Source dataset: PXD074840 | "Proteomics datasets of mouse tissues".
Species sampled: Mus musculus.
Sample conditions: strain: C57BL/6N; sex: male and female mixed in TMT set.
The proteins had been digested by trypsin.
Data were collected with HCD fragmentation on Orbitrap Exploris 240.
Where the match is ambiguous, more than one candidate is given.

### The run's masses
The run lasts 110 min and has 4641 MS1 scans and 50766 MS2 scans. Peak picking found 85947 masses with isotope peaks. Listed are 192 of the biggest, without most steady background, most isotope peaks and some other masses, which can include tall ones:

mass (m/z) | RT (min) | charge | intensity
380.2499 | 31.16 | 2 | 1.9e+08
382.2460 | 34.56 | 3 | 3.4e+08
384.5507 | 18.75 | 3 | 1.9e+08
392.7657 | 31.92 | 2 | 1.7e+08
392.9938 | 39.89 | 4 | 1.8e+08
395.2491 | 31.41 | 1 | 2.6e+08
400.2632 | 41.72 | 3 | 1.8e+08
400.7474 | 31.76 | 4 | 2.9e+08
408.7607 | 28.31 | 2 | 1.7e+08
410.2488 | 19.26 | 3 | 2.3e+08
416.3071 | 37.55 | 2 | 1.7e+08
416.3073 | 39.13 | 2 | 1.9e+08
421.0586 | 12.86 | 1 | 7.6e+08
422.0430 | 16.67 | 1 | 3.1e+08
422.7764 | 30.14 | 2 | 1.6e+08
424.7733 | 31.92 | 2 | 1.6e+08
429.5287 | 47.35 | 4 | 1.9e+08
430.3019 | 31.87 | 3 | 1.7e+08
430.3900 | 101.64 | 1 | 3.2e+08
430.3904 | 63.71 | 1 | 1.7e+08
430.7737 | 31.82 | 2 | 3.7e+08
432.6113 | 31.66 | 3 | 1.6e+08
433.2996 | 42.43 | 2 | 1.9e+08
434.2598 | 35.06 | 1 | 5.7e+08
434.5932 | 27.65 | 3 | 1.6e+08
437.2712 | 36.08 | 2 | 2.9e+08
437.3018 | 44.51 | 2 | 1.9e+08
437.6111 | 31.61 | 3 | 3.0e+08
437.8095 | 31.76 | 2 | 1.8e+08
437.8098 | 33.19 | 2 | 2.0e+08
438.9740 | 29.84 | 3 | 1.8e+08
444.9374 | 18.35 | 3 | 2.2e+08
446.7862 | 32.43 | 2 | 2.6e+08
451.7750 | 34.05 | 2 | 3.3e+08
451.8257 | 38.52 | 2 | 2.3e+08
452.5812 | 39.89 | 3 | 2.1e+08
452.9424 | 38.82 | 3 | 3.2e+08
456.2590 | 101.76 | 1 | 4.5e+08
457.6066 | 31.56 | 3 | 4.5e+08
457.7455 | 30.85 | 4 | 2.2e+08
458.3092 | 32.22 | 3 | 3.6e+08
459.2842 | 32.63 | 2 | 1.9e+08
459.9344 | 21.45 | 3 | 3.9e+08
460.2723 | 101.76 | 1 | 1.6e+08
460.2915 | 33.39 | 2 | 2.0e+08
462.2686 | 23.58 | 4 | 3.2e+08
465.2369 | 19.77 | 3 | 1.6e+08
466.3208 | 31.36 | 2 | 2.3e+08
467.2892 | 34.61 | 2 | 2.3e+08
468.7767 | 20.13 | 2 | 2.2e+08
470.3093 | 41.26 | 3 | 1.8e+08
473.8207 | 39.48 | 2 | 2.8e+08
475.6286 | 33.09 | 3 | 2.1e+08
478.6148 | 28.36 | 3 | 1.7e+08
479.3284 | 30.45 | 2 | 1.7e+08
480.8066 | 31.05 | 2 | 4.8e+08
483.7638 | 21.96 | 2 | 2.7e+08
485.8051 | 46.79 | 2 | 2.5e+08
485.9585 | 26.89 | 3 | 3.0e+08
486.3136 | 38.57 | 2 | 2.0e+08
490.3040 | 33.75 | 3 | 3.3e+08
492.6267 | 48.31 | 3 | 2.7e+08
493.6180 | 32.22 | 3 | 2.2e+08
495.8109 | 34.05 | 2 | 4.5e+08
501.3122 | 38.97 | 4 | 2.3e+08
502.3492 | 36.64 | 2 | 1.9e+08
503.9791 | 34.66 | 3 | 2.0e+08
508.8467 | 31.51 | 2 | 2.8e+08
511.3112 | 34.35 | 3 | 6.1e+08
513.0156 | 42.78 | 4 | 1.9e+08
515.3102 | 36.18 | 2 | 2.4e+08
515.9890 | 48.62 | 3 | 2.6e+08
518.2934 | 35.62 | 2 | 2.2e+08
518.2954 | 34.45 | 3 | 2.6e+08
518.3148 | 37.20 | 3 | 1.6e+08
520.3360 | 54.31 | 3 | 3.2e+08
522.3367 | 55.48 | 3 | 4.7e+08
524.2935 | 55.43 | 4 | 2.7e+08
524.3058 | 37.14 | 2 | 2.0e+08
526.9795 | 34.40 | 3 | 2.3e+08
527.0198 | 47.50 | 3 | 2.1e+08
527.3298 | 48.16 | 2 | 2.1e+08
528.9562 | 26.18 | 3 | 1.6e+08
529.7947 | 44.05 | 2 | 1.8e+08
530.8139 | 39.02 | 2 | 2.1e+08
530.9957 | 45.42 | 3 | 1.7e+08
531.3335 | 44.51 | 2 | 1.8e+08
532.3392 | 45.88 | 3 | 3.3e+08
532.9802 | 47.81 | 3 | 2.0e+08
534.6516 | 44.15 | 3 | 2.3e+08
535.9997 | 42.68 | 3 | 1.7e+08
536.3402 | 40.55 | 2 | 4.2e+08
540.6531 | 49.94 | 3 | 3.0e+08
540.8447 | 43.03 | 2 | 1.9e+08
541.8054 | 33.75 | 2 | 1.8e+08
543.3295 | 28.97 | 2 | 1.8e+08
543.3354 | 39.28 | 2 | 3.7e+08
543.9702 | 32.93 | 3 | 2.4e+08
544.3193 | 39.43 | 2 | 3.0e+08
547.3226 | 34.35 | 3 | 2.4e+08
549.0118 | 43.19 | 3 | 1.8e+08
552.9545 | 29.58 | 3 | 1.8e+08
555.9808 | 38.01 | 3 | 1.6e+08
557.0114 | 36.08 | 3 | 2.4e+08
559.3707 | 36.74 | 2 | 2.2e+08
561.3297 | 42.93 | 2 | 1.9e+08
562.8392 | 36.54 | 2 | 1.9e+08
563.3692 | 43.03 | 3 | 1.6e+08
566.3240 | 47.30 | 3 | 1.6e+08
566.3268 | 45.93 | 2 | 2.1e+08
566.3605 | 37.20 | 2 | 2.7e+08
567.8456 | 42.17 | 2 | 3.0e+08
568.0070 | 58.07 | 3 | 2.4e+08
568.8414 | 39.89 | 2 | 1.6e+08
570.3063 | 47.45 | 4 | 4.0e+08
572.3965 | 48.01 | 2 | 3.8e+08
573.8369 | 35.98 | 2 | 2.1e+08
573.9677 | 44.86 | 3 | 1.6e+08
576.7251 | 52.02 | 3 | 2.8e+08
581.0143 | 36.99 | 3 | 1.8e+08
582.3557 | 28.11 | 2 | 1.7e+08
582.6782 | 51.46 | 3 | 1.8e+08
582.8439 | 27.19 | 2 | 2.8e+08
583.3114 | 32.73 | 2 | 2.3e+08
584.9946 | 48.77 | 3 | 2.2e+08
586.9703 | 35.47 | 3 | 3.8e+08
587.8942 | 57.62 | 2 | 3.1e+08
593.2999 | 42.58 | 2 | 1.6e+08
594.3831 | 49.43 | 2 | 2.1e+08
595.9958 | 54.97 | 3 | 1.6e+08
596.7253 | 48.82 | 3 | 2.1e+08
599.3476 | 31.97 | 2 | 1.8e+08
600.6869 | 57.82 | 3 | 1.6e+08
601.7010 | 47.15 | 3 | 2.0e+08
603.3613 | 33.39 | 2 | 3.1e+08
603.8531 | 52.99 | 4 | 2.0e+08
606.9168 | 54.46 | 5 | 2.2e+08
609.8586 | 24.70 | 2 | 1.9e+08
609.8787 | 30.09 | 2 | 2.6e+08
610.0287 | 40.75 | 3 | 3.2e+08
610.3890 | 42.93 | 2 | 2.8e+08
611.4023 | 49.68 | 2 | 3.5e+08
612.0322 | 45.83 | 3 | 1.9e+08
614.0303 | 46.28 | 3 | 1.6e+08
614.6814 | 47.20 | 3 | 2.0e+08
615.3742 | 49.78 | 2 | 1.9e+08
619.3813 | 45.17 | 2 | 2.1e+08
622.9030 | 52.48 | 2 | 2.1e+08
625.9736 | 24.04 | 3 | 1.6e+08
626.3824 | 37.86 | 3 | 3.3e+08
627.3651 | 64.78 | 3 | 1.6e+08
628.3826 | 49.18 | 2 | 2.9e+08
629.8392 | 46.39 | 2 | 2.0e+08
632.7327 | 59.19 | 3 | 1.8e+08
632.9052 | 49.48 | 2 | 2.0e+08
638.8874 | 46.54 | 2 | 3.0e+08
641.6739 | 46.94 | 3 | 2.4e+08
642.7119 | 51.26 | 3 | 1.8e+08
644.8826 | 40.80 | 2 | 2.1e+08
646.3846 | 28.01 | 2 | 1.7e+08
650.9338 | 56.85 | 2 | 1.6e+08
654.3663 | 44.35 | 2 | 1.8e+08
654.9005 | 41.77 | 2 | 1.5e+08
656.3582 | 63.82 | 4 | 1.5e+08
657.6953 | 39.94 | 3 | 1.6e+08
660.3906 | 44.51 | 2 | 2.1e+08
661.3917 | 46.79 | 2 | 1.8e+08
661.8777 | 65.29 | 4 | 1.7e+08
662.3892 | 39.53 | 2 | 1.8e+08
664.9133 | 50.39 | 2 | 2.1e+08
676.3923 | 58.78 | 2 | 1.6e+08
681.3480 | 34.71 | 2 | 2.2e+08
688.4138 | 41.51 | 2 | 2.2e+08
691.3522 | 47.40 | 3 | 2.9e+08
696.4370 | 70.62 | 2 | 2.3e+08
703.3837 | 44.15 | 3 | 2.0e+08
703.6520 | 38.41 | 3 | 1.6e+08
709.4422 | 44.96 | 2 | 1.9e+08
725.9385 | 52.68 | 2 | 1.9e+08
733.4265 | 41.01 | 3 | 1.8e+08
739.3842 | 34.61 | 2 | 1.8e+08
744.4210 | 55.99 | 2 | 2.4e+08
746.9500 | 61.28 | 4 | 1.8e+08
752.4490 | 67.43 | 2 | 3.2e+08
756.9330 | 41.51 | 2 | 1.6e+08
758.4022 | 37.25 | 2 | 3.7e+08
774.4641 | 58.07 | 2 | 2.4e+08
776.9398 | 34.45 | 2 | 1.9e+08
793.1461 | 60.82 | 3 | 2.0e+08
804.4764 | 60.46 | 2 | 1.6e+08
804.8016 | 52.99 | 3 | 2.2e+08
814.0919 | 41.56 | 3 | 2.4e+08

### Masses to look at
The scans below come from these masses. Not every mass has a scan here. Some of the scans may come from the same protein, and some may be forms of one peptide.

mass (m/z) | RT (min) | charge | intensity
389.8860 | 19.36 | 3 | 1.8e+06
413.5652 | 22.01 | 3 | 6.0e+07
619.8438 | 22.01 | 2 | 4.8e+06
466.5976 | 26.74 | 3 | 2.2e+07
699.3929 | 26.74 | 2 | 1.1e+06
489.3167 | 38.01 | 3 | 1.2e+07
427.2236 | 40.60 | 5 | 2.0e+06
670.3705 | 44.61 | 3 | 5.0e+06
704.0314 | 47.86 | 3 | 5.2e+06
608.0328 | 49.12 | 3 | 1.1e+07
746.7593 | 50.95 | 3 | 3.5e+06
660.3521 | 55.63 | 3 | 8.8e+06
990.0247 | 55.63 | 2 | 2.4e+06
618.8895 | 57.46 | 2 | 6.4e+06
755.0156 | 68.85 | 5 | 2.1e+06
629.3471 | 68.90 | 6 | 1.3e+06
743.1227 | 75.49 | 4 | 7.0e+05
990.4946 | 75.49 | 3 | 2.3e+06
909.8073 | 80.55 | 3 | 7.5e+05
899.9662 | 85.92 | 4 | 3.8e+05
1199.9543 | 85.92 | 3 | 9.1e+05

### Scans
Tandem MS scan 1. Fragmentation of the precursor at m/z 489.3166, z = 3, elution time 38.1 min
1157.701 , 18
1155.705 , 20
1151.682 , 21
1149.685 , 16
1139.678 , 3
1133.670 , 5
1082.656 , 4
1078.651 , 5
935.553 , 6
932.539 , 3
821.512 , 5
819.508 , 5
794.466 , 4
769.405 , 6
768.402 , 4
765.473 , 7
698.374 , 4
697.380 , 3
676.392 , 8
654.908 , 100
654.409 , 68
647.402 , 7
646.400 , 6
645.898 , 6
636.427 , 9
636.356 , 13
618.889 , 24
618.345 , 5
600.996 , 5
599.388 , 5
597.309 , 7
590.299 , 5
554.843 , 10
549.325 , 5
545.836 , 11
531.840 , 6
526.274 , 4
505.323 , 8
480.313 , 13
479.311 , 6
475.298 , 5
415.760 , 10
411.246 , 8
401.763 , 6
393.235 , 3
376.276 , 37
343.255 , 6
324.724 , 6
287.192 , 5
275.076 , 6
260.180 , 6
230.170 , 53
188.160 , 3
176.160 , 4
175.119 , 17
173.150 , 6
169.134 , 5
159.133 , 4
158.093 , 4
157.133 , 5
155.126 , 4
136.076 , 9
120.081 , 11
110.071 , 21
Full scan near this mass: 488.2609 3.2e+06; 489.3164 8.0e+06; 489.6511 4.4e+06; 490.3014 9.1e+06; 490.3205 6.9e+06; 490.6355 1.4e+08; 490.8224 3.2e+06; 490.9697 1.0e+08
Ion assignments:
m/z 376.276: y1 +K[TMT6plex]
m/z 636.427: y3 +FL
m/z 765.473: y4 +E
m/z 287.192: b1 +[TMT6plex]-G
m/z 415.760: b4^2 +GK[TMT6plex]E
m/z 545.836: b6^2 +FL
m/z 120.081: Imm-F
m/z 230.170: tag ion
Ranked matches: {"[TMT6plex]-GGK[TMT6plex]EFLK[TMT6plex]": "probable, 90%"}
Likely interfering peptide: [TMT6plex]-YVGSMVADVHR, charge 3, m/z 488.26; its peaks: y1 175.119, y3 411.246, y4 526.274, b3 549.325, y5 597.309, b4 636.356

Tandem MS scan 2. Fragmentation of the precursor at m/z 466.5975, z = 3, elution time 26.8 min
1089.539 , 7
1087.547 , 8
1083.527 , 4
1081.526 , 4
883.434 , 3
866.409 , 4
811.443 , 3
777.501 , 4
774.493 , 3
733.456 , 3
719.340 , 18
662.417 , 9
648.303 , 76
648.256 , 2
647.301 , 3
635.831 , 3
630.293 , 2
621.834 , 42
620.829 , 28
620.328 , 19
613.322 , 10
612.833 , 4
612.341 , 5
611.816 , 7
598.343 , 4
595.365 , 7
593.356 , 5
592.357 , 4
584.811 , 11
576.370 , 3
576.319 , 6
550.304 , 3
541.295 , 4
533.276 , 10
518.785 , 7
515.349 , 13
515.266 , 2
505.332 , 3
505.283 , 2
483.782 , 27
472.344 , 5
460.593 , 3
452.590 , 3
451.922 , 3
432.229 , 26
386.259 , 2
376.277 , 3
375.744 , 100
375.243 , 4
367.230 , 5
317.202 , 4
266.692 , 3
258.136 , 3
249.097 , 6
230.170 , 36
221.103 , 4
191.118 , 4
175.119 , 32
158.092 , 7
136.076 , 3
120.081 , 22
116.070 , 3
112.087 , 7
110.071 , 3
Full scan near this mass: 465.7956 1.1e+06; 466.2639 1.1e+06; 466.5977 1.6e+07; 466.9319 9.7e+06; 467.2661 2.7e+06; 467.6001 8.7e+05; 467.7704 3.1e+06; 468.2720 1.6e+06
Ion assignments:
m/z 175.119: y1 +R
m/z 266.692: y2^2 +K[TMT6plex]
m/z 375.744: y4^2 +AF
m/z 483.782: y6^2 +TD
m/z 541.295: y7^2 +D
m/z 317.202: b1 +[TMT6plex]-S
m/z 432.229: b2 +D
m/z 533.276: b3 +T
m/z 648.303: b4 +D
m/z 719.340: b5 +A
m/z 866.409: b6 +F
m/z 612.341: b7^2 +K[TMT6plex]
m/z 158.092: y1-17
m/z 515.349: y2-17
m/z 662.417: y3-17
m/z 733.456: y4-17
m/z 367.230: y4-17^2
m/z 515.266: b3-18
m/z 630.293: b4-18
m/z 505.283: a3
m/z 460.593: precursor-18^3
m/z 505.332: internal FK[TMT6plex]
m/z 576.370: internal AFK[TMT6plex]
m/z 112.087: Imm-R-17
m/z 120.081: Imm-F
m/z 230.170: tag ion
Ranked matches: {"[TMT6plex]-SDTDAFK[TMT6plex]R": "confident, 99%"}

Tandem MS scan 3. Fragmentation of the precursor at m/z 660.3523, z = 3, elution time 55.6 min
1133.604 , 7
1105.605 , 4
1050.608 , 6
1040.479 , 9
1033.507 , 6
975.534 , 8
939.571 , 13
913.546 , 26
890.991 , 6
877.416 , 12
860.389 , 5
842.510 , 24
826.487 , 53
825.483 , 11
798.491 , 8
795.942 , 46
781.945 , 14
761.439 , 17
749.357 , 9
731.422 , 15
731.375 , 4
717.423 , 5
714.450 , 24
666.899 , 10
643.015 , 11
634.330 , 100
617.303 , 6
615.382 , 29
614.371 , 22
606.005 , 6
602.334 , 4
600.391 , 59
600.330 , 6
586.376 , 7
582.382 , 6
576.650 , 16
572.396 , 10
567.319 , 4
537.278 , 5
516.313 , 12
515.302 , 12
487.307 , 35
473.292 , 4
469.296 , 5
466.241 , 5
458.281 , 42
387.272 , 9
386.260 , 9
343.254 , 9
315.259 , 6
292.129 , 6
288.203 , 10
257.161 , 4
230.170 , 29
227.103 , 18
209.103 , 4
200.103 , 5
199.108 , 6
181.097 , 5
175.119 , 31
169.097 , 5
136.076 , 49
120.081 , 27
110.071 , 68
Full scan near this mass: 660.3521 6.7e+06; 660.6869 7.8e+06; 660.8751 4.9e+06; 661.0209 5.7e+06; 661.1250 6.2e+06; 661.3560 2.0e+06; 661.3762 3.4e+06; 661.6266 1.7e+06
Ion assignments:
m/z 175.119: y1 +R
m/z 466.241: y3 +YQ
m/z 537.278: y4 +A
m/z 634.330: y5 +P
m/z 749.357: y6 +D
m/z 877.416: y7 +Q
m/z 1040.479: y8 +Y
m/z 386.260: b2 +[TMT6plex]-GV
m/z 487.307: b3 +T
m/z 600.391: b4 +L
m/z 826.487: b6 +PE
m/z 939.571: b7 +L
m/z 617.303: y5-17
m/z 860.389: y7-17
m/z 469.296: b3-18
m/z 582.382: b4-18
m/z 572.396: a4
m/z 798.491: a6
m/z 136.076: Imm-Y
m/z 230.170: tag ion
Ranked matches: {"[TMT6plex]-GVTLPELYQDPAYQR": "confident, 99%"}

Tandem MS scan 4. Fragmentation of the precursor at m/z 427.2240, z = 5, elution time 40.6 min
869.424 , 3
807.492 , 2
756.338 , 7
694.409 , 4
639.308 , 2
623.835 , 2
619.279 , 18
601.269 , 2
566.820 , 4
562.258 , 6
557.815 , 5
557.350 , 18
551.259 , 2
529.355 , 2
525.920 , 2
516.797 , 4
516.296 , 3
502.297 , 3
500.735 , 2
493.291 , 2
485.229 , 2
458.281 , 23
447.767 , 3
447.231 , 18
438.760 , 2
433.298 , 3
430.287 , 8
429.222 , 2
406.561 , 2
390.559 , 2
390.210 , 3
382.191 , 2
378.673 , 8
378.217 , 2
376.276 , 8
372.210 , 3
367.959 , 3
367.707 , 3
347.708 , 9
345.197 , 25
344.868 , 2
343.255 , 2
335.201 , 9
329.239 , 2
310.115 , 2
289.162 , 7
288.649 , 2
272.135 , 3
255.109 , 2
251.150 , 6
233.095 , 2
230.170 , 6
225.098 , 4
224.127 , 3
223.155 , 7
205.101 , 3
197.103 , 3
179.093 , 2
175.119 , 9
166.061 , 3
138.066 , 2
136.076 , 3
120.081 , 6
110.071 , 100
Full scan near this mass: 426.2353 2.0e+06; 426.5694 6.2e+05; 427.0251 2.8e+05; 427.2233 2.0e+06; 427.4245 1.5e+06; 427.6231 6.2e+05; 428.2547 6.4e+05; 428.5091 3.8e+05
Ion assignments:
m/z 175.119: y1 +R
m/z 289.162: y2 +N
m/z 390.210: y3 +T
m/z 447.231: y4 +G
m/z 562.258: y5 +D
m/z 619.279: y6 +G
m/z 756.338: y7 +H
m/z 378.673: y7^2
m/z 869.424: y8 +L
m/z 500.735: y9^2 +M
m/z 551.259: y10^2 +T
m/z 525.920: y14^3
m/z 345.197: b1 +[TMT6plex]-D
m/z 458.281: b2 +L
m/z 557.350: b3 +V
m/z 694.409: b4 +H
m/z 347.708: b4^2
m/z 807.492: b5 +L
m/z 447.767: b6^2 +S
m/z 516.296: b7^2 +H
m/z 566.820: b8^2 +T
m/z 378.217: b8^3
m/z 272.135: y2-17
m/z 429.222: y4-18
m/z 601.269: y6-18
m/z 438.760: b6-18^2
m/z 557.815: b8-18^2
m/z 430.287: a2
m/z 529.355: a3
m/z 197.103: internal SH-28
m/z 205.101: internal TM-28
m/z 223.155: internal HL-28
m/z 225.098: internal SH
m/z 233.095: internal TM
m/z 251.150: internal HL
m/z 310.115: internal HGD
m/z 382.191: internal MLH
m/z 110.071: Imm-H
m/z 230.170: tag ion
m/z 516.797: b7^2 M+1
Ranked matches: {"[TMT6plex]-DLVHLSHTMLHGDGTNR": "confident, 99%"}

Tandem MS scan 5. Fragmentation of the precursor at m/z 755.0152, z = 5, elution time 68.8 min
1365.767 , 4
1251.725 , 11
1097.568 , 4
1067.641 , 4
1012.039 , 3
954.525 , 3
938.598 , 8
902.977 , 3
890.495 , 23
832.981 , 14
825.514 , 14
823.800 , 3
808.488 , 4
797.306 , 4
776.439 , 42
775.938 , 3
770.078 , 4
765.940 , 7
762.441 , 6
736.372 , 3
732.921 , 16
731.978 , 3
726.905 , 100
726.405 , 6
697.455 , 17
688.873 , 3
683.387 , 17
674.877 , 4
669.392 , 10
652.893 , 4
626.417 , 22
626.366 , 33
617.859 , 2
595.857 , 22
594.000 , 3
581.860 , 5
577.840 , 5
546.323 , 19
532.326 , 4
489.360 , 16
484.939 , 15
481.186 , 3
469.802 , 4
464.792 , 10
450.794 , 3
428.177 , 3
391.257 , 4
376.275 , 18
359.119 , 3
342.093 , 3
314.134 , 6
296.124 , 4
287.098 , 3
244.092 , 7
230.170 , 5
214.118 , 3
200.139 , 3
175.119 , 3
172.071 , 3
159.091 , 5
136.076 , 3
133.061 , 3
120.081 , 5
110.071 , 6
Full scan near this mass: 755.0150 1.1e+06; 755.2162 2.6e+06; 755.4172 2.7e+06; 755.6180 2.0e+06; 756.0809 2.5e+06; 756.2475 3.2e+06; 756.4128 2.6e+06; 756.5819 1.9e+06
Ion assignments:
m/z 376.275: y1 +K[TMT6plex]
m/z 489.360: y2 +L
m/z 626.417: y3 +H
m/z 697.455: y4 +A
m/z 825.514: y5 +Q
m/z 938.598: y6 +I
m/z 469.802: y6^2
m/z 1067.641: y7 +E
m/z 577.840: y8^2 +S
m/z 1251.725: y9 +P
m/z 626.366: y9^2
m/z 1365.767: y10 +N
m/z 683.387: y10^2
m/z 732.921: y11^2 +V
m/z 391.257: b3^2 +[TMT6plex]-K[TMT6plex]GH
m/z 464.792: b4^2 +F
m/z 546.323: b5^2 +Y
m/z 595.857: b6^2 +V
m/z 669.392: b7^2 +F
m/z 726.905: b8^2 +D
m/z 484.939: b8^3
m/z 776.439: b9^2 +V
m/z 832.981: b10^2 +L
m/z 890.495: b11^2 +D
m/z 594.000: b11^3
m/z 954.525: b12^2 +Q
m/z 1012.039: b13^2 +D
m/z 1097.568: b15^2 +GN
m/z 808.488: y5-17
m/z 674.877: y10-17^2
m/z 172.071: internal GN
m/z 214.118: internal VN
m/z 244.092: internal DQ
m/z 287.098: internal DGN
m/z 296.124: internal PSE-18
m/z 314.134: internal PSE
m/z 359.119: internal DQD
m/z 428.177: internal NPSE
m/z 110.071: Imm-H
m/z 120.081: Imm-F
m/z 136.076: Imm-Y
m/z 230.170: tag ion
Ranked matches: {"[TMT6plex]-K[TMT6plex]GHFYVFDVLDQDGNIVNPSEIQAHLK[TMT6plex]": "confident, 99%"}

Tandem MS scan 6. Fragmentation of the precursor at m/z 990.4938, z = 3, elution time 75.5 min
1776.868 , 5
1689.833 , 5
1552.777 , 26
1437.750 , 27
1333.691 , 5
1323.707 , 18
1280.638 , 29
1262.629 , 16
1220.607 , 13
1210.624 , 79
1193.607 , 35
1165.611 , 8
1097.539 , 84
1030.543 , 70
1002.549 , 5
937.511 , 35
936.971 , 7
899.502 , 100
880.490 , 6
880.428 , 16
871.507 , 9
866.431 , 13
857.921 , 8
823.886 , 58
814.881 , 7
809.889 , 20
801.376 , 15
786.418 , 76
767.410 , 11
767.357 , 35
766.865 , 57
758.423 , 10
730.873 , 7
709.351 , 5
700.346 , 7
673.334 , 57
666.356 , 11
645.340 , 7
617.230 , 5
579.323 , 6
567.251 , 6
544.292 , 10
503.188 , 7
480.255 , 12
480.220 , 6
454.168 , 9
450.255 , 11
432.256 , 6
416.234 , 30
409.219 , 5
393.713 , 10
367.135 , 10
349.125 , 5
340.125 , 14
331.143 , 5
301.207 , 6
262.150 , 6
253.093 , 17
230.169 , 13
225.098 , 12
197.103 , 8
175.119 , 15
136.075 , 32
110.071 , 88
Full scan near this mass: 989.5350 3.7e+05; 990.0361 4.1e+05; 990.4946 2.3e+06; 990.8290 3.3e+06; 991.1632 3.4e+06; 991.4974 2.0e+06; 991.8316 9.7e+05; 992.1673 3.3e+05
Ion assignments:
m/z 175.119: y1 +R
m/z 262.150: y2 +S
m/z 409.219: y3 +F
m/z 480.255: y4 +A
m/z 579.323: y5 +V
m/z 666.356: y6 +S
m/z 767.410: y7 +T
m/z 880.490: y8 +I
m/z 937.511: y9 +G
m/z 1097.539: y10 +C[Carbamidomethyl]
m/z 1210.624: y11 +I
m/z 1323.707: y12 +I
m/z 1437.750: y13 +N
m/z 1552.777: y14 +D
m/z 1689.833: y15 +H
m/z 1776.868: y16 +S
m/z 301.207: b1 +[TMT6plex]-A
m/z 416.234: b2 +D
m/z 544.292: b3 +Q
m/z 673.334: b4 +E
m/z 786.418: b5 +L
m/z 899.502: b6 +L
m/z 1030.543: b7 +M
m/z 1193.607: b8 +Y
m/z 1280.638: b9 +S
m/z 709.351: b10^2 +H
m/z 766.865: b11^2 +D
m/z 823.886: b12^2 +N
m/z 880.428: b13^2 +I
m/z 936.971: b14^2 +I
m/z 1262.629: b9-18
m/z 700.346: b10-18^2
m/z 814.881: b12-18^2
m/z 645.340: a4
m/z 758.423: a5
m/z 871.507: a6
m/z 1002.549: a7
m/z 1165.611: a8
m/z 197.103: internal SH-28
m/z 225.098: internal SH
m/z 253.093: internal HD
m/z 331.143: internal IC[Carbamidomethyl]G
m/z 340.125: internal SHD
m/z 367.135: internal HDN
m/z 454.168: internal SHDN
m/z 480.220: internal HDNI
m/z 503.188: internal YSHD
m/z 110.071: Imm-H
m/z 136.075: Imm-Y
m/z 230.169: tag ion
Ranked matches: {"[TMT6plex]-ADQELLMYSHDNIIC[Carbamidomethyl]GITSVAFSR": "confident, 99%"}

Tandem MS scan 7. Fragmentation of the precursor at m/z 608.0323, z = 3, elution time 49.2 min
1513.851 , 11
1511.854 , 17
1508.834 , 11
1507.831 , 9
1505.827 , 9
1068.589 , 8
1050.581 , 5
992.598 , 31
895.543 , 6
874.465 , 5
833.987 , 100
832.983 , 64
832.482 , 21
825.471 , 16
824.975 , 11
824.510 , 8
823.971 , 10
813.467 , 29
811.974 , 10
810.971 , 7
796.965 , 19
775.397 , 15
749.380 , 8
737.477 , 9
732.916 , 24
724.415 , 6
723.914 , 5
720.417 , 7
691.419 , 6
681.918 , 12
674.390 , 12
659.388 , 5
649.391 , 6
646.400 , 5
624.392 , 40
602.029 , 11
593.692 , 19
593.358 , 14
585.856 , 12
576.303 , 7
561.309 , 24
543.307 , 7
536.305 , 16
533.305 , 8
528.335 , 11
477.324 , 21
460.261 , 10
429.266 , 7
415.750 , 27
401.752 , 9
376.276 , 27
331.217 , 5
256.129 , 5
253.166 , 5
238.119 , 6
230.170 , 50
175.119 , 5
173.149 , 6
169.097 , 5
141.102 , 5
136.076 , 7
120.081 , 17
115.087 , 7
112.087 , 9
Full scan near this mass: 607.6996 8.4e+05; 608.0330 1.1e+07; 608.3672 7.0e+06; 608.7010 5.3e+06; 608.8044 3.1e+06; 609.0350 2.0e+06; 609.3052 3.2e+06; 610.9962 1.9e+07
Ion assignments:
m/z 376.276: y1 +K[TMT6plex]
m/z 477.324: y2 +T
m/z 624.392: y3 +F
m/z 737.477: y4 +I
m/z 824.510: y5 +S
m/z 895.543: y6 +A
m/z 992.598: y7 +P
m/z 681.918: y10^2 +TIR
m/z 331.217: b1 +[TMT6plex]-T
m/z 460.261: b2 +E
m/z 561.309: b3 +T
m/z 674.390: b4 +I
m/z 415.750: b5^2 +R
m/z 543.307: b8^2 +PAS
m/z 723.914: b11^2 +IFT
m/z 813.467: b5-17
m/z 1068.589: b8-17
m/z 646.400: a4
m/z 602.029: precursor-18^3
m/z 238.119: internal PAS-18
m/z 256.129: internal PAS
m/z 112.087: Imm-R-17
m/z 120.081: Imm-F
m/z 230.170: tag ion
m/z 724.415: b11^2 M+1
Ranked matches: {"[TMT6plex]-TETIRPASIFTK[TMT6plex]": "confident, 99%"}
Likely interfering peptide: [TMT6plex]-AM[Oxidation]GAAQVVVTDLSASR, charge 3, m/z 607.66; its peaks: y1 175.119, y5 533.305, b4 576.303, y7 749.380, b6 775.397, b7 874.465

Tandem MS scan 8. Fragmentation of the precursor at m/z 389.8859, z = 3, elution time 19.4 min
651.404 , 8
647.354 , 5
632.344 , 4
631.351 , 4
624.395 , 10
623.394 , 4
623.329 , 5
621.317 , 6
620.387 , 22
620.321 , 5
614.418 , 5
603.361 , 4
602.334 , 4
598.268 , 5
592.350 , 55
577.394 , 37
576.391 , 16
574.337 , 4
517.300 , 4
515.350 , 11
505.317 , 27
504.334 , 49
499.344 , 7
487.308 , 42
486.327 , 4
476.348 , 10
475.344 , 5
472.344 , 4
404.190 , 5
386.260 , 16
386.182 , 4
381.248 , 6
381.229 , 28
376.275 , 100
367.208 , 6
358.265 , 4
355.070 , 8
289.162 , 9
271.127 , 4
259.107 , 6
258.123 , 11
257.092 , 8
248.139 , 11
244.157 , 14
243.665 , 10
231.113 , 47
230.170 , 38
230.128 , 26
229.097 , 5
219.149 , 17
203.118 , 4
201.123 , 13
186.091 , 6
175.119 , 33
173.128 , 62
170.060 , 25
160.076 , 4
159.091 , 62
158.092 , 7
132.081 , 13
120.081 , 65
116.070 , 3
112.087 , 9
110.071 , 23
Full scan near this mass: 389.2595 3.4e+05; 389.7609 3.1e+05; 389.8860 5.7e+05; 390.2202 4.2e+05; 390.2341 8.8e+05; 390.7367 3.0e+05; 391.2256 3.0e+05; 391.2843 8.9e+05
Ion assignments:
m/z 175.119: y1 +R
m/z 289.162: y2 +N
m/z 404.190: y3 +D
m/z 271.127: y4^2 +H
m/z 598.268: y5 +G
m/z 386.260: b2 +[TMT6plex]-GV
m/z 499.344: b3 +L
m/z 158.092: y1-17
m/z 386.182: y3-18
m/z 358.265: a2
m/z 110.071: Imm-H
m/z 112.087: Imm-R-17
m/z 230.170: tag ion
Ranked matches: {"[TMT6plex]-GVLAGHDNR": "likely, 80%", "anything else": "unlikely, 20%"}

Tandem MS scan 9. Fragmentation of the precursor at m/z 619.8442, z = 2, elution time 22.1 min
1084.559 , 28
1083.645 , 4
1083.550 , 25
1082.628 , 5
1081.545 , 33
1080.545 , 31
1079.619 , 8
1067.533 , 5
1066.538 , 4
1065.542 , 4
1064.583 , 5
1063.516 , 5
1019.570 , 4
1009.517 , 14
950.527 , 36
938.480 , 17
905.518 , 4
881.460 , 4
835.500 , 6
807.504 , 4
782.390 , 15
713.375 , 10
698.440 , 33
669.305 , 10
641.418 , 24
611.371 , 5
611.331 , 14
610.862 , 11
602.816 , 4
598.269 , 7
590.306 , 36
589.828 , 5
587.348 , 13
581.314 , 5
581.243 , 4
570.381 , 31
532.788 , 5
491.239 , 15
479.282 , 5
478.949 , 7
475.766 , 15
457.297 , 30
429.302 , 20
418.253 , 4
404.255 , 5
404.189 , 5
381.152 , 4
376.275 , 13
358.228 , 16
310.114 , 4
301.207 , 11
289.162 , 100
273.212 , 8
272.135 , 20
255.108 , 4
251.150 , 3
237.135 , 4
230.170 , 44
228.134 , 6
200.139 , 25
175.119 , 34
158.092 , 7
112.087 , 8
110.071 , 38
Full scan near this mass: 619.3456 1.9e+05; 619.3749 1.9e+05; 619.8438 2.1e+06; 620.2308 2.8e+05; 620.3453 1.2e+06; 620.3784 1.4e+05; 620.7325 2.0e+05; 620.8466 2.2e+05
Ion assignments:
m/z 175.119: y1 +R
m/z 289.162: y2 +N
m/z 404.189: y3 +D
m/z 598.269: y5 +GH
m/z 669.305: y6 +A
m/z 782.390: y7 +L
m/z 881.460: y8 +V
m/z 938.480: y9 +G
m/z 301.207: b1 +[TMT6plex]-A
m/z 358.228: b2 +G
m/z 457.297: b3 +V
m/z 570.381: b4 +L
m/z 641.418: b5 +A
m/z 698.440: b6 +G
m/z 835.500: b7 +H
m/z 418.253: b7^2
m/z 950.527: b8 +D
m/z 475.766: b8^2
m/z 532.788: b9^2 +N
m/z 158.092: y1-17
m/z 272.135: y2-17
m/z 581.243: y5-17
m/z 273.212: a1
m/z 429.302: a3
m/z 807.504: a7
m/z 611.331: precursor-17^2
m/z 310.114: internal GHD
m/z 381.152: internal AGHD
m/z 110.071: Imm-H
m/z 112.087: Imm-R-17
m/z 230.170: tag ion
Ranked matches: {"[TMT6plex]-AGVLAGHDNR": "confident, 99%"}

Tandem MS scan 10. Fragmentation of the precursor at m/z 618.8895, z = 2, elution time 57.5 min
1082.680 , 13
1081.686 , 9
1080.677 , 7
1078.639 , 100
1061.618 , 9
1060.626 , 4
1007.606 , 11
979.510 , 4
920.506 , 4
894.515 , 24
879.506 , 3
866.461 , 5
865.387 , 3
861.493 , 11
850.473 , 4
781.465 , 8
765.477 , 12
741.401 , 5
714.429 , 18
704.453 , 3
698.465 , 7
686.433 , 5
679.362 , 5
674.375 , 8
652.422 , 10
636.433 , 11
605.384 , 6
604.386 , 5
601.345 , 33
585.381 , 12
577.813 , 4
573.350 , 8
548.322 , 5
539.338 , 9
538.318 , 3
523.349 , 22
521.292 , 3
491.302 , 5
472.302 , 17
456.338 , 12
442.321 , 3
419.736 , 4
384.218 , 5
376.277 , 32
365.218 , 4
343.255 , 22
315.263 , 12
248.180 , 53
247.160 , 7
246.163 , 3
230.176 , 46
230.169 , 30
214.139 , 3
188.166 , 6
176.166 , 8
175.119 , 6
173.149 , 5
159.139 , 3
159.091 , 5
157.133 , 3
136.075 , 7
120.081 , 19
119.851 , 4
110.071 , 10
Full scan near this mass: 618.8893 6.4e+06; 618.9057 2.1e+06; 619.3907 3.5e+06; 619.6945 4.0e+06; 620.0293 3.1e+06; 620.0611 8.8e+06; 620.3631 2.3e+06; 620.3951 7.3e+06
Compared with scan 1, this peptide measures about 229.16 Da lighter. The peaks in common include that scan's y1, y3 and y4.
Ion assignments:
m/z 376.277: y1 +K[TMT6plex]
m/z 636.433: y3 +FL
m/z 765.477: y4 +E
m/z 472.302: b3 +GGK[TMT6plex]
m/z 601.345: b4 +E
m/z 861.493: b6 +FL
m/z 120.081: Imm-F
m/z 230.169: tag ion
Ranked matches: {"GGK[TMT6plex]EFLK[TMT6plex]": "possible, 60%", "anything else": "possible, 40%"}

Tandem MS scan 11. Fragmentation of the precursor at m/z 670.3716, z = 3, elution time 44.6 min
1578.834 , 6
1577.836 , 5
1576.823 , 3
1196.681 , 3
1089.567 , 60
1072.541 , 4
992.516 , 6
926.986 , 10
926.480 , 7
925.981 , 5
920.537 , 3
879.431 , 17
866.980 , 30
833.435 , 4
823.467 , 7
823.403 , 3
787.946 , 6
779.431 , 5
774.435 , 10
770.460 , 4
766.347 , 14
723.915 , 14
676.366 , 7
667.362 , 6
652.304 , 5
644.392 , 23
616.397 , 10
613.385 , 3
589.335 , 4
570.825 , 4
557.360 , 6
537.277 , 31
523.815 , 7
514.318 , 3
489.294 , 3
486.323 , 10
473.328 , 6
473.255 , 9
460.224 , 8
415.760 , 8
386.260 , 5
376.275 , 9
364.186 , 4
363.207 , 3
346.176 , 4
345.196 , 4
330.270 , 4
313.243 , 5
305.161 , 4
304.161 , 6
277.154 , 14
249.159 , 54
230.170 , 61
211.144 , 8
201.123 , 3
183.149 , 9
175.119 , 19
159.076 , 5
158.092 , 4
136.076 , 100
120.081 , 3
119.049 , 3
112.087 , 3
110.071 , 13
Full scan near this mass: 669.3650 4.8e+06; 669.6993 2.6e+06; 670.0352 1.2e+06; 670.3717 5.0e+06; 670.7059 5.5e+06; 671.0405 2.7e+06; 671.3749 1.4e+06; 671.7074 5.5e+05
Ion assignments:
m/z 175.119: y1 +R
m/z 537.277: y4 +SQF
m/z 652.304: y5 +D
m/z 766.347: y6 +N
m/z 879.431: y7 +L
m/z 992.516: y8 +L
m/z 1089.567: y9 +P
m/z 723.915: y10^2 +K[TMT6plex]
m/z 787.946: y11^2 +Q
m/z 823.467: y12^2 +A
m/z 866.980: y13^2 +S
m/z 277.154: b2 +YL
m/z 364.186: b3 +S
m/z 920.537: b6 +AQK[TMT6plex]
m/z 158.092: y1-17
m/z 305.161: y2-17
m/z 1072.541: y9-17
m/z 779.431: y11-17^2
m/z 346.176: b3-18
m/z 249.159: a2
m/z 159.076: internal SA
m/z 183.149: internal PL-28
m/z 201.123: internal LS
m/z 211.144: internal PL
m/z 486.323: internal QK[TMT6plex]
m/z 557.360: internal AQK[TMT6plex]
m/z 644.392: internal SAQK[TMT6plex]
m/z 112.087: Imm-R-17
m/z 120.081: Imm-F
m/z 136.076: Imm-Y
m/z 230.170: tag ion
Ranked matches: {"YLSAQK[TMT6plex]PLLNDSQFR": "confident, 99%"}

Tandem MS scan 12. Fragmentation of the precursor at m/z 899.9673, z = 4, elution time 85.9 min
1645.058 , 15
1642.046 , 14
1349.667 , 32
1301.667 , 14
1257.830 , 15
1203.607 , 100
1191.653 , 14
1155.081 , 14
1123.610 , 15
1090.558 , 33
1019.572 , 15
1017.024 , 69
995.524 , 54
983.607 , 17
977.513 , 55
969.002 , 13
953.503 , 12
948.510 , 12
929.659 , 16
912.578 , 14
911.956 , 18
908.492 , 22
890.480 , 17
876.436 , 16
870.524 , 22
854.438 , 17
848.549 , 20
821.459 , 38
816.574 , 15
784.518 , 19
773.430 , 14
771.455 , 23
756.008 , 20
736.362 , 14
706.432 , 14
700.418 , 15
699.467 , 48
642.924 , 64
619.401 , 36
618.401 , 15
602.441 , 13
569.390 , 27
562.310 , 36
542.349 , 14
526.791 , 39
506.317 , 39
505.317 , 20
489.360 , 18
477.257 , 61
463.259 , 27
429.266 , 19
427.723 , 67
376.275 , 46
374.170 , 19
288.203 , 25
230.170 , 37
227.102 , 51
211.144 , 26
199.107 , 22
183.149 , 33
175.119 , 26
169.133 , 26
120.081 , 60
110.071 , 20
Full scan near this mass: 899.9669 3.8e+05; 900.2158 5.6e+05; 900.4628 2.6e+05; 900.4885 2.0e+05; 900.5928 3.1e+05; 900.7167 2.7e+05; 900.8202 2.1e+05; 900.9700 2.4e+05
Ion assignments:
m/z 175.119: y1 +R
m/z 288.203: y2 +L
m/z 773.430: y6
m/z 876.436: y14^2
m/z 911.956: y15^2 +A
m/z 1017.024: y17^2 +PL
m/z 1090.558: y18^2 +F
m/z 1155.081: y19^2 +E
m/z 1203.607: y20^2 +P
m/z 1301.667: y22^2 +PV
m/z 506.317: b2 +[TMT6plex]-YI
m/z 619.401: b3 +L
m/z 706.432: b4 +S
m/z 821.459: b5 +D
m/z 908.492: b6 +S
m/z 995.524: b7 +S
m/z 1191.653: b9 +PV
m/z 890.480: b6-18
m/z 977.513: b7-18
m/z 374.170: internal PEF
m/z 120.081: Imm-F
m/z 230.170: tag ion
Ranked matches: {"[TMT6plex]-YILSDSSPVPEFPLAYLTSENRDVWAELR": "confident, 99%"}
Likely interfering peptide: [TMT6plex]-AQLSAAVLTLLIK[TMT6plex], charge 2, m/z 900.09; its peaks: y1 376.275, b2 429.266, y2 489.360, b3 542.349, y3 602.441, b5 700.418, b6 771.455, y5 816.574, b7 870.524, y6 929.659, b8 983.607, y10 1257.830

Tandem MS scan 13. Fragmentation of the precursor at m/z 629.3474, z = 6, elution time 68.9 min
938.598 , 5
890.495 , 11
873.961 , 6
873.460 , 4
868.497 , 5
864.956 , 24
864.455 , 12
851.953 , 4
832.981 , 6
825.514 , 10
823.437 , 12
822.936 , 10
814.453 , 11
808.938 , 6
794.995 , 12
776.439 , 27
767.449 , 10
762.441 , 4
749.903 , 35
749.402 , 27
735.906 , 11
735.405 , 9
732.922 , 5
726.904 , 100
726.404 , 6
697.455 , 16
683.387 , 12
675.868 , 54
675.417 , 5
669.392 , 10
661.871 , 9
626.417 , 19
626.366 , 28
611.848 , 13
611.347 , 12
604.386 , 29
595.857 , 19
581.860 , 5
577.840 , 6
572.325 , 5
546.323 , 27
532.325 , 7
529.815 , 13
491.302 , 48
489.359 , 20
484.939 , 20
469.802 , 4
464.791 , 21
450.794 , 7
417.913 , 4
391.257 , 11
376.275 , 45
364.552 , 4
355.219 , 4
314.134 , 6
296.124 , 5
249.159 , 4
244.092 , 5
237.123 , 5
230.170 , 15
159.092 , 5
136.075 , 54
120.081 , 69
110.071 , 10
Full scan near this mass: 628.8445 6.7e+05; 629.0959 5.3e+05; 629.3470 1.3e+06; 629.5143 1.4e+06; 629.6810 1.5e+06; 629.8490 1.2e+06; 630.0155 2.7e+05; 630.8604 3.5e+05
The same neutral mass as scan 5, in a different charge state and at about the same time. Recurring here: scan 5's y4, y5, y6, y6^2, y8^2, y9^2, y10^2 and y11^2.
Ion assignments:
m/z 376.275: y1 +K[TMT6plex]
m/z 489.359: y2 +L
m/z 626.417: y3 +H
m/z 697.455: y4 +A
m/z 825.514: y5 +Q
m/z 938.598: y6 +I
m/z 469.802: y6^2
m/z 577.840: y8^2 +SE
m/z 626.366: y9^2 +P
m/z 417.913: y9^3
m/z 683.387: y10^2 +N
m/z 732.922: y11^2 +V
m/z 391.257: b3^2 +[TMT6plex]-K[TMT6plex]GH
m/z 464.791: b4^2 +F
m/z 546.323: b5^2 +Y
m/z 364.552: b5^3
m/z 595.857: b6^2 +V
m/z 669.392: b7^2 +F
m/z 726.904: b8^2 +D
m/z 484.939: b8^3
m/z 776.439: b9^2 +V
m/z 832.981: b10^2 +L
m/z 890.495: b11^2 +D
m/z 244.092: internal DQ
m/z 296.124: internal PSE-18
m/z 314.134: internal PSE
m/z 110.071: Imm-H
m/z 120.081: Imm-F
m/z 136.075: Imm-Y
m/z 230.170: tag ion
Ranked matches: {"[TMT6plex]-K[TMT6plex]GHFYVFDVLDQDGNIVNPSEIQAHLK[TMT6plex]": "confident, 99%"}

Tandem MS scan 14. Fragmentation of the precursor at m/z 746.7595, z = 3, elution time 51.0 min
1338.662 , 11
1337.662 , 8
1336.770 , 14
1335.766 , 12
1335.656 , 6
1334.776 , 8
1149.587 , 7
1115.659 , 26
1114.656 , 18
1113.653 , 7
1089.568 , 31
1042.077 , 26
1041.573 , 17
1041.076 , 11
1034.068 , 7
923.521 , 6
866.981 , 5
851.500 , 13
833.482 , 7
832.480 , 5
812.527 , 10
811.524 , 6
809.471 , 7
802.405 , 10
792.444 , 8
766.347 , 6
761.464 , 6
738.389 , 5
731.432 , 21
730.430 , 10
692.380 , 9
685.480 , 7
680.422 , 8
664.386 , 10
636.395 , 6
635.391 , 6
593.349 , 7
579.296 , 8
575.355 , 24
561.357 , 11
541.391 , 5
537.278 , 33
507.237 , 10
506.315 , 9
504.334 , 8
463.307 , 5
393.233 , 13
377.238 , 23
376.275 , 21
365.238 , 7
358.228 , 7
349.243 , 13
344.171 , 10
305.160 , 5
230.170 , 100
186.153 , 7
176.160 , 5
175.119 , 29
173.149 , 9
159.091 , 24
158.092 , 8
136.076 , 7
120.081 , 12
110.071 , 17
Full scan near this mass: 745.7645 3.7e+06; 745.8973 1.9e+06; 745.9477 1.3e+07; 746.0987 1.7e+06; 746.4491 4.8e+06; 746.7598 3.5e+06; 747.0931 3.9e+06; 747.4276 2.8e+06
Compared with scan 11, the neutral mass is about 229.16 Da heavier. Recurring here: scan 11's y1, y4, y6, y9 and y13^2. Shifted by that mass: that scan's b2 to 506.315, b3 to 593.349.
Ion assignments:
m/z 175.119: y1 +R
m/z 537.278: y4 +SQF
m/z 766.347: y6 +ND
m/z 1089.568: y9 +PLL
m/z 866.981: y13^2
m/z 923.521: y14^2 +L
m/z 393.233: b1 +[TMT6plex]-Y
m/z 506.315: b2 +L
m/z 593.349: b3 +S
m/z 664.386: b4 +A
m/z 792.444: b5 +Q
m/z 575.355: b6^2 +K[TMT6plex]
m/z 680.422: b8^2 +PL
m/z 851.500: b11^2 +LND
m/z 158.092: y1-17
m/z 305.160: y2-17
m/z 365.238: a1
m/z 636.395: a4
m/z 120.081: Imm-F
m/z 136.076: Imm-Y
m/z 230.170: tag ion
Ranked matches: {"[TMT6plex]-YLSAQK[TMT6plex]PLLNDSQFR": "confident, 99%"}

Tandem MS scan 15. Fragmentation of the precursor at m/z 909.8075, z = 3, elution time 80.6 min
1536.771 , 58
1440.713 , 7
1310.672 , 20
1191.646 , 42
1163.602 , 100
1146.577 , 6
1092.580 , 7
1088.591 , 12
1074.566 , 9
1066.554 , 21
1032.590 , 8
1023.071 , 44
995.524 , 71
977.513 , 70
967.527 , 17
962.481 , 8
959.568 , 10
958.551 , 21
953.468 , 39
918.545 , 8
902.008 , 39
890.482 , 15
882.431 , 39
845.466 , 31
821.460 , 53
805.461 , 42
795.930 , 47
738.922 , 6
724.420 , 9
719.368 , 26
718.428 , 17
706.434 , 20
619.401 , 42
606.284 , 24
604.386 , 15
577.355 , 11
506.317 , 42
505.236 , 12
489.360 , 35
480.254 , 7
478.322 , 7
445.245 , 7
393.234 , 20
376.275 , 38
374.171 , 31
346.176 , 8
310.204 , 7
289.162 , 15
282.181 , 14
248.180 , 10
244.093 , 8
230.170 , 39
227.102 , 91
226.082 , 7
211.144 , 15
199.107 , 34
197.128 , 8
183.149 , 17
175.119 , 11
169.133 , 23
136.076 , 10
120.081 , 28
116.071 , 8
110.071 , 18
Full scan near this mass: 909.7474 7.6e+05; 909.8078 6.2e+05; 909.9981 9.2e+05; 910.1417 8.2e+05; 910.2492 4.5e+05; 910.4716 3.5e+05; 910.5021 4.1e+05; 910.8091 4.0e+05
Against scan 12, this peptide measures about 869.44 Da lighter. Shared peaks include that scan's b2, b3, b4, b5, b7, b9 and y1.
Ion assignments:
m/z 175.119: y1 +R
m/z 289.162: y2 +N
m/z 505.236: y4 +SE
m/z 606.284: y5 +T
m/z 719.368: y6 +L
m/z 882.431: y7 +Y
m/z 953.468: y8 +A
m/z 1066.554: y9 +L
m/z 1163.602: y10 +P
m/z 1310.672: y11 +F
m/z 1536.771: y13 +PE
m/z 393.234: b1 +[TMT6plex]-Y
m/z 506.317: b2 +I
m/z 619.401: b3 +L
m/z 706.434: b4 +S
m/z 821.460: b5 +D
m/z 995.524: b7 +SS
m/z 1092.580: b8 +P
m/z 1191.646: b9 +V
m/z 1146.577: y10-17
m/z 890.482: b6-18
m/z 977.513: b7-18
m/z 1074.566: b8-18
m/z 478.322: a2
m/z 967.527: a7
m/z 169.133: internal PV-28
m/z 183.149: internal PL-28
m/z 197.128: internal PV
m/z 199.107: internal PE-28
m/z 211.144: internal PL
m/z 226.082: internal EN-18
m/z 227.102: internal PE
m/z 244.093: internal EN
m/z 282.181: internal PLA
m/z 374.171: internal PEF
m/z 445.245: internal PLAY
m/z 120.081: Imm-F
m/z 136.076: Imm-Y
m/z 230.170: tag ion
Ranked matches: {"[TMT6plex]-YILSDSSPVPEFPLAYLTSENR": "confident, 99%"}

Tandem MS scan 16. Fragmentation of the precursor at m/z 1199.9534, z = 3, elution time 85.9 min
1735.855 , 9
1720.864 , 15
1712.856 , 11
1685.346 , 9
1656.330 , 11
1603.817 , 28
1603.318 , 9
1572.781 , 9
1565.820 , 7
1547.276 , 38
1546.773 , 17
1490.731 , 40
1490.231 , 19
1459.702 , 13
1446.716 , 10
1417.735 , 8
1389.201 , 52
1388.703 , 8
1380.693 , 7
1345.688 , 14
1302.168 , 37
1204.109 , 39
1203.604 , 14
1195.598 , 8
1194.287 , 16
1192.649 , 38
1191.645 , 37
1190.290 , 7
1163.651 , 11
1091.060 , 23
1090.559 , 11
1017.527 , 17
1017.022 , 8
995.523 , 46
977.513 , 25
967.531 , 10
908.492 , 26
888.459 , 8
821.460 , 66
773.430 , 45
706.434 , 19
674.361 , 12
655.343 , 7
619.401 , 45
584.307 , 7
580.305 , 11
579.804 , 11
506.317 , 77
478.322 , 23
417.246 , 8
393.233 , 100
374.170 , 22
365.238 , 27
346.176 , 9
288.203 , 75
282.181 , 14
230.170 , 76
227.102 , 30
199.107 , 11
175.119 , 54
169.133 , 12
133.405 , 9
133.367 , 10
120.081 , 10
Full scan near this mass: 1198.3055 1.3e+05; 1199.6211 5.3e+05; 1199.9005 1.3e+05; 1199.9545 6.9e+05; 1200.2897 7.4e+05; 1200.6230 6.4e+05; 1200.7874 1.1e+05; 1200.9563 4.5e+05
Compared with scan 12, this peptide measures about 1.00 Da heavier. Shared peaks include that scan's b4, b5, b6, b7, b9, y1, y2 and y6. Shifted by that mass, divided by the ion's charge: that scan's y17^2 to 1017.527, y18^2 to 1091.060, y20^2 to 1204.109, y22^2 to 1302.168.
Ion assignments:
m/z 175.119: y1 +R
m/z 288.203: y2 +L
m/z 417.246: y3 +E
m/z 674.361: y5 +WA
m/z 773.430: y6 +V
m/z 888.459: y7 +D
m/z 580.305: y9^2 +N[Deamidated]R
m/z 1017.527: y17^2
m/z 1091.060: y18^2 +F
m/z 1204.109: y20^2 +PE
m/z 1302.168: y22^2 +PV
m/z 1345.688: y23^2 +S
m/z 1389.201: y24^2 +S
m/z 1446.716: y25^2 +D
m/z 1490.231: y26^2 +S
m/z 1546.773: y27^2 +L
m/z 1603.318: y28^2 +I
m/z 393.233: b1 +[TMT6plex]-Y
m/z 506.317: b2 +I
m/z 619.401: b3 +L
m/z 706.434: b4 +S
m/z 821.460: b5 +D
m/z 908.492: b6 +S
m/z 995.523: b7 +S
m/z 1191.645: b9 +PV
m/z 1417.735: b11 +PE
m/z 1459.702: y12-17
m/z 1572.781: y13-17
m/z 1195.598: y20-17^2
m/z 1380.693: y24-17^2
m/z 977.513: b7-18
m/z 1547.276: b25-17^2
m/z 365.238: a1
m/z 478.322: a2
m/z 967.531: a7
m/z 1163.651: a9
m/z 1194.287: precursor-17^3
m/z 199.107: internal PE-28
m/z 227.102: internal PE
m/z 282.181: internal PLA
m/z 374.170: internal PEF
m/z 584.307: internal PEFPL
m/z 655.343: internal PEFPLA
m/z 120.081: Imm-F
m/z 230.170: tag ion
m/z 1192.649: b9 M+1
m/z 1490.731: y26^2 M+1
m/z 1603.817: y28^2 M+1
Ranked matches: {"[TMT6plex]-YILSDSSPVPEFPLAYLTSEN[Deamidated]RDVWAELR": "likely, 75%", "anything else": "unlikely, 25%"}

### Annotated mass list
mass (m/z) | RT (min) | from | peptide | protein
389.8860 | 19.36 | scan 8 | [TMT6plex]-GVLAGHDNR (uncertain) | Gnb2 (or a close relative), if the peptide is right
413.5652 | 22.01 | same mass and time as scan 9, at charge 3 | [TMT6plex]-AGVLAGHDNR | Gnb2 (or a close relative)
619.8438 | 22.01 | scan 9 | [TMT6plex]-AGVLAGHDNR | Gnb2 (or a close relative)
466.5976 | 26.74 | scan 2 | [TMT6plex]-SDTDAFK[TMT6plex]R | Cpt2
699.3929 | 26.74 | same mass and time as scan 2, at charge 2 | [TMT6plex]-SDTDAFK[TMT6plex]R | Cpt2
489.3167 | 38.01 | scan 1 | [TMT6plex]-GGK[TMT6plex]EFLK[TMT6plex] | Cpt2
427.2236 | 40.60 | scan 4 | [TMT6plex]-DLVHLSHTMLHGDGTNR | Cpt2
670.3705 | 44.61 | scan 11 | YLSAQK[TMT6plex]PLLNDSQFR | Cpt2
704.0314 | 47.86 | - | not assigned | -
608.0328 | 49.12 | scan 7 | [TMT6plex]-TETIRPASIFTK[TMT6plex] | Cpt2
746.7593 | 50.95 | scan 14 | [TMT6plex]-YLSAQK[TMT6plex]PLLNDSQFR | Cpt2
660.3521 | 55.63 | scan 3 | [TMT6plex]-GVTLPELYQDPAYQR | Cpt2
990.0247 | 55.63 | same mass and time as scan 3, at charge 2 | [TMT6plex]-GVTLPELYQDPAYQR | Cpt2
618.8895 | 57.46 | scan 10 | GGK[TMT6plex]EFLK[TMT6plex] (uncertain) | Cpt2, if the peptide is right
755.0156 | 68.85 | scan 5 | [TMT6plex]-K[TMT6plex]GHFYVFDVLDQDGNIVNPSEIQAHLK[TMT6plex] | Cpt2
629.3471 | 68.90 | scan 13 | [TMT6plex]-K[TMT6plex]GHFYVFDVLDQDGNIVNPSEIQAHLK[TMT6plex] | Cpt2
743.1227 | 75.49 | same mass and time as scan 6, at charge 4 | [TMT6plex]-ADQELLMYSHDNIIC[Carbamidomethyl]GITSVAFSR | Gnb2
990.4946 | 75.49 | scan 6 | [TMT6plex]-ADQELLMYSHDNIIC[Carbamidomethyl]GITSVAFSR | Gnb2
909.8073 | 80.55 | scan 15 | [TMT6plex]-YILSDSSPVPEFPLAYLTSENR | Cpt2
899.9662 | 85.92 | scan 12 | [TMT6plex]-YILSDSSPVPEFPLAYLTSENRDVWAELR | Cpt2
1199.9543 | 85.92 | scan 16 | [TMT6plex]-YILSDSSPVPEFPLAYLTSEN[Deamidated]RDVWAELR (uncertain) | Cpt2, if the peptide is right

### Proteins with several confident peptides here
- Scans 1, 2, 3, 4, 5, 7, 11, 12, 13, 14 and 15: 9 peptides of Carnitine O-palmitoyltransferase 2, mitochondrial (Cpt2, P52825). These scans cover residues 64-78, 183-190, 248-303, 334-350, 451-457, 499-510 and 567-581 of its 658 residues. Scans 10 and 16 may belong here too.
- Scans 6 and 9: 2 peptides of Guanine nucleotide-binding protein G(I)/G(S)/G(T) subunit beta-2 (Gnb2, P62880). These scans cover residues 257-280 and 305-314 of its 340 residues. 1 of the peptides could also come from a close relative. Scan 8 may belong here too.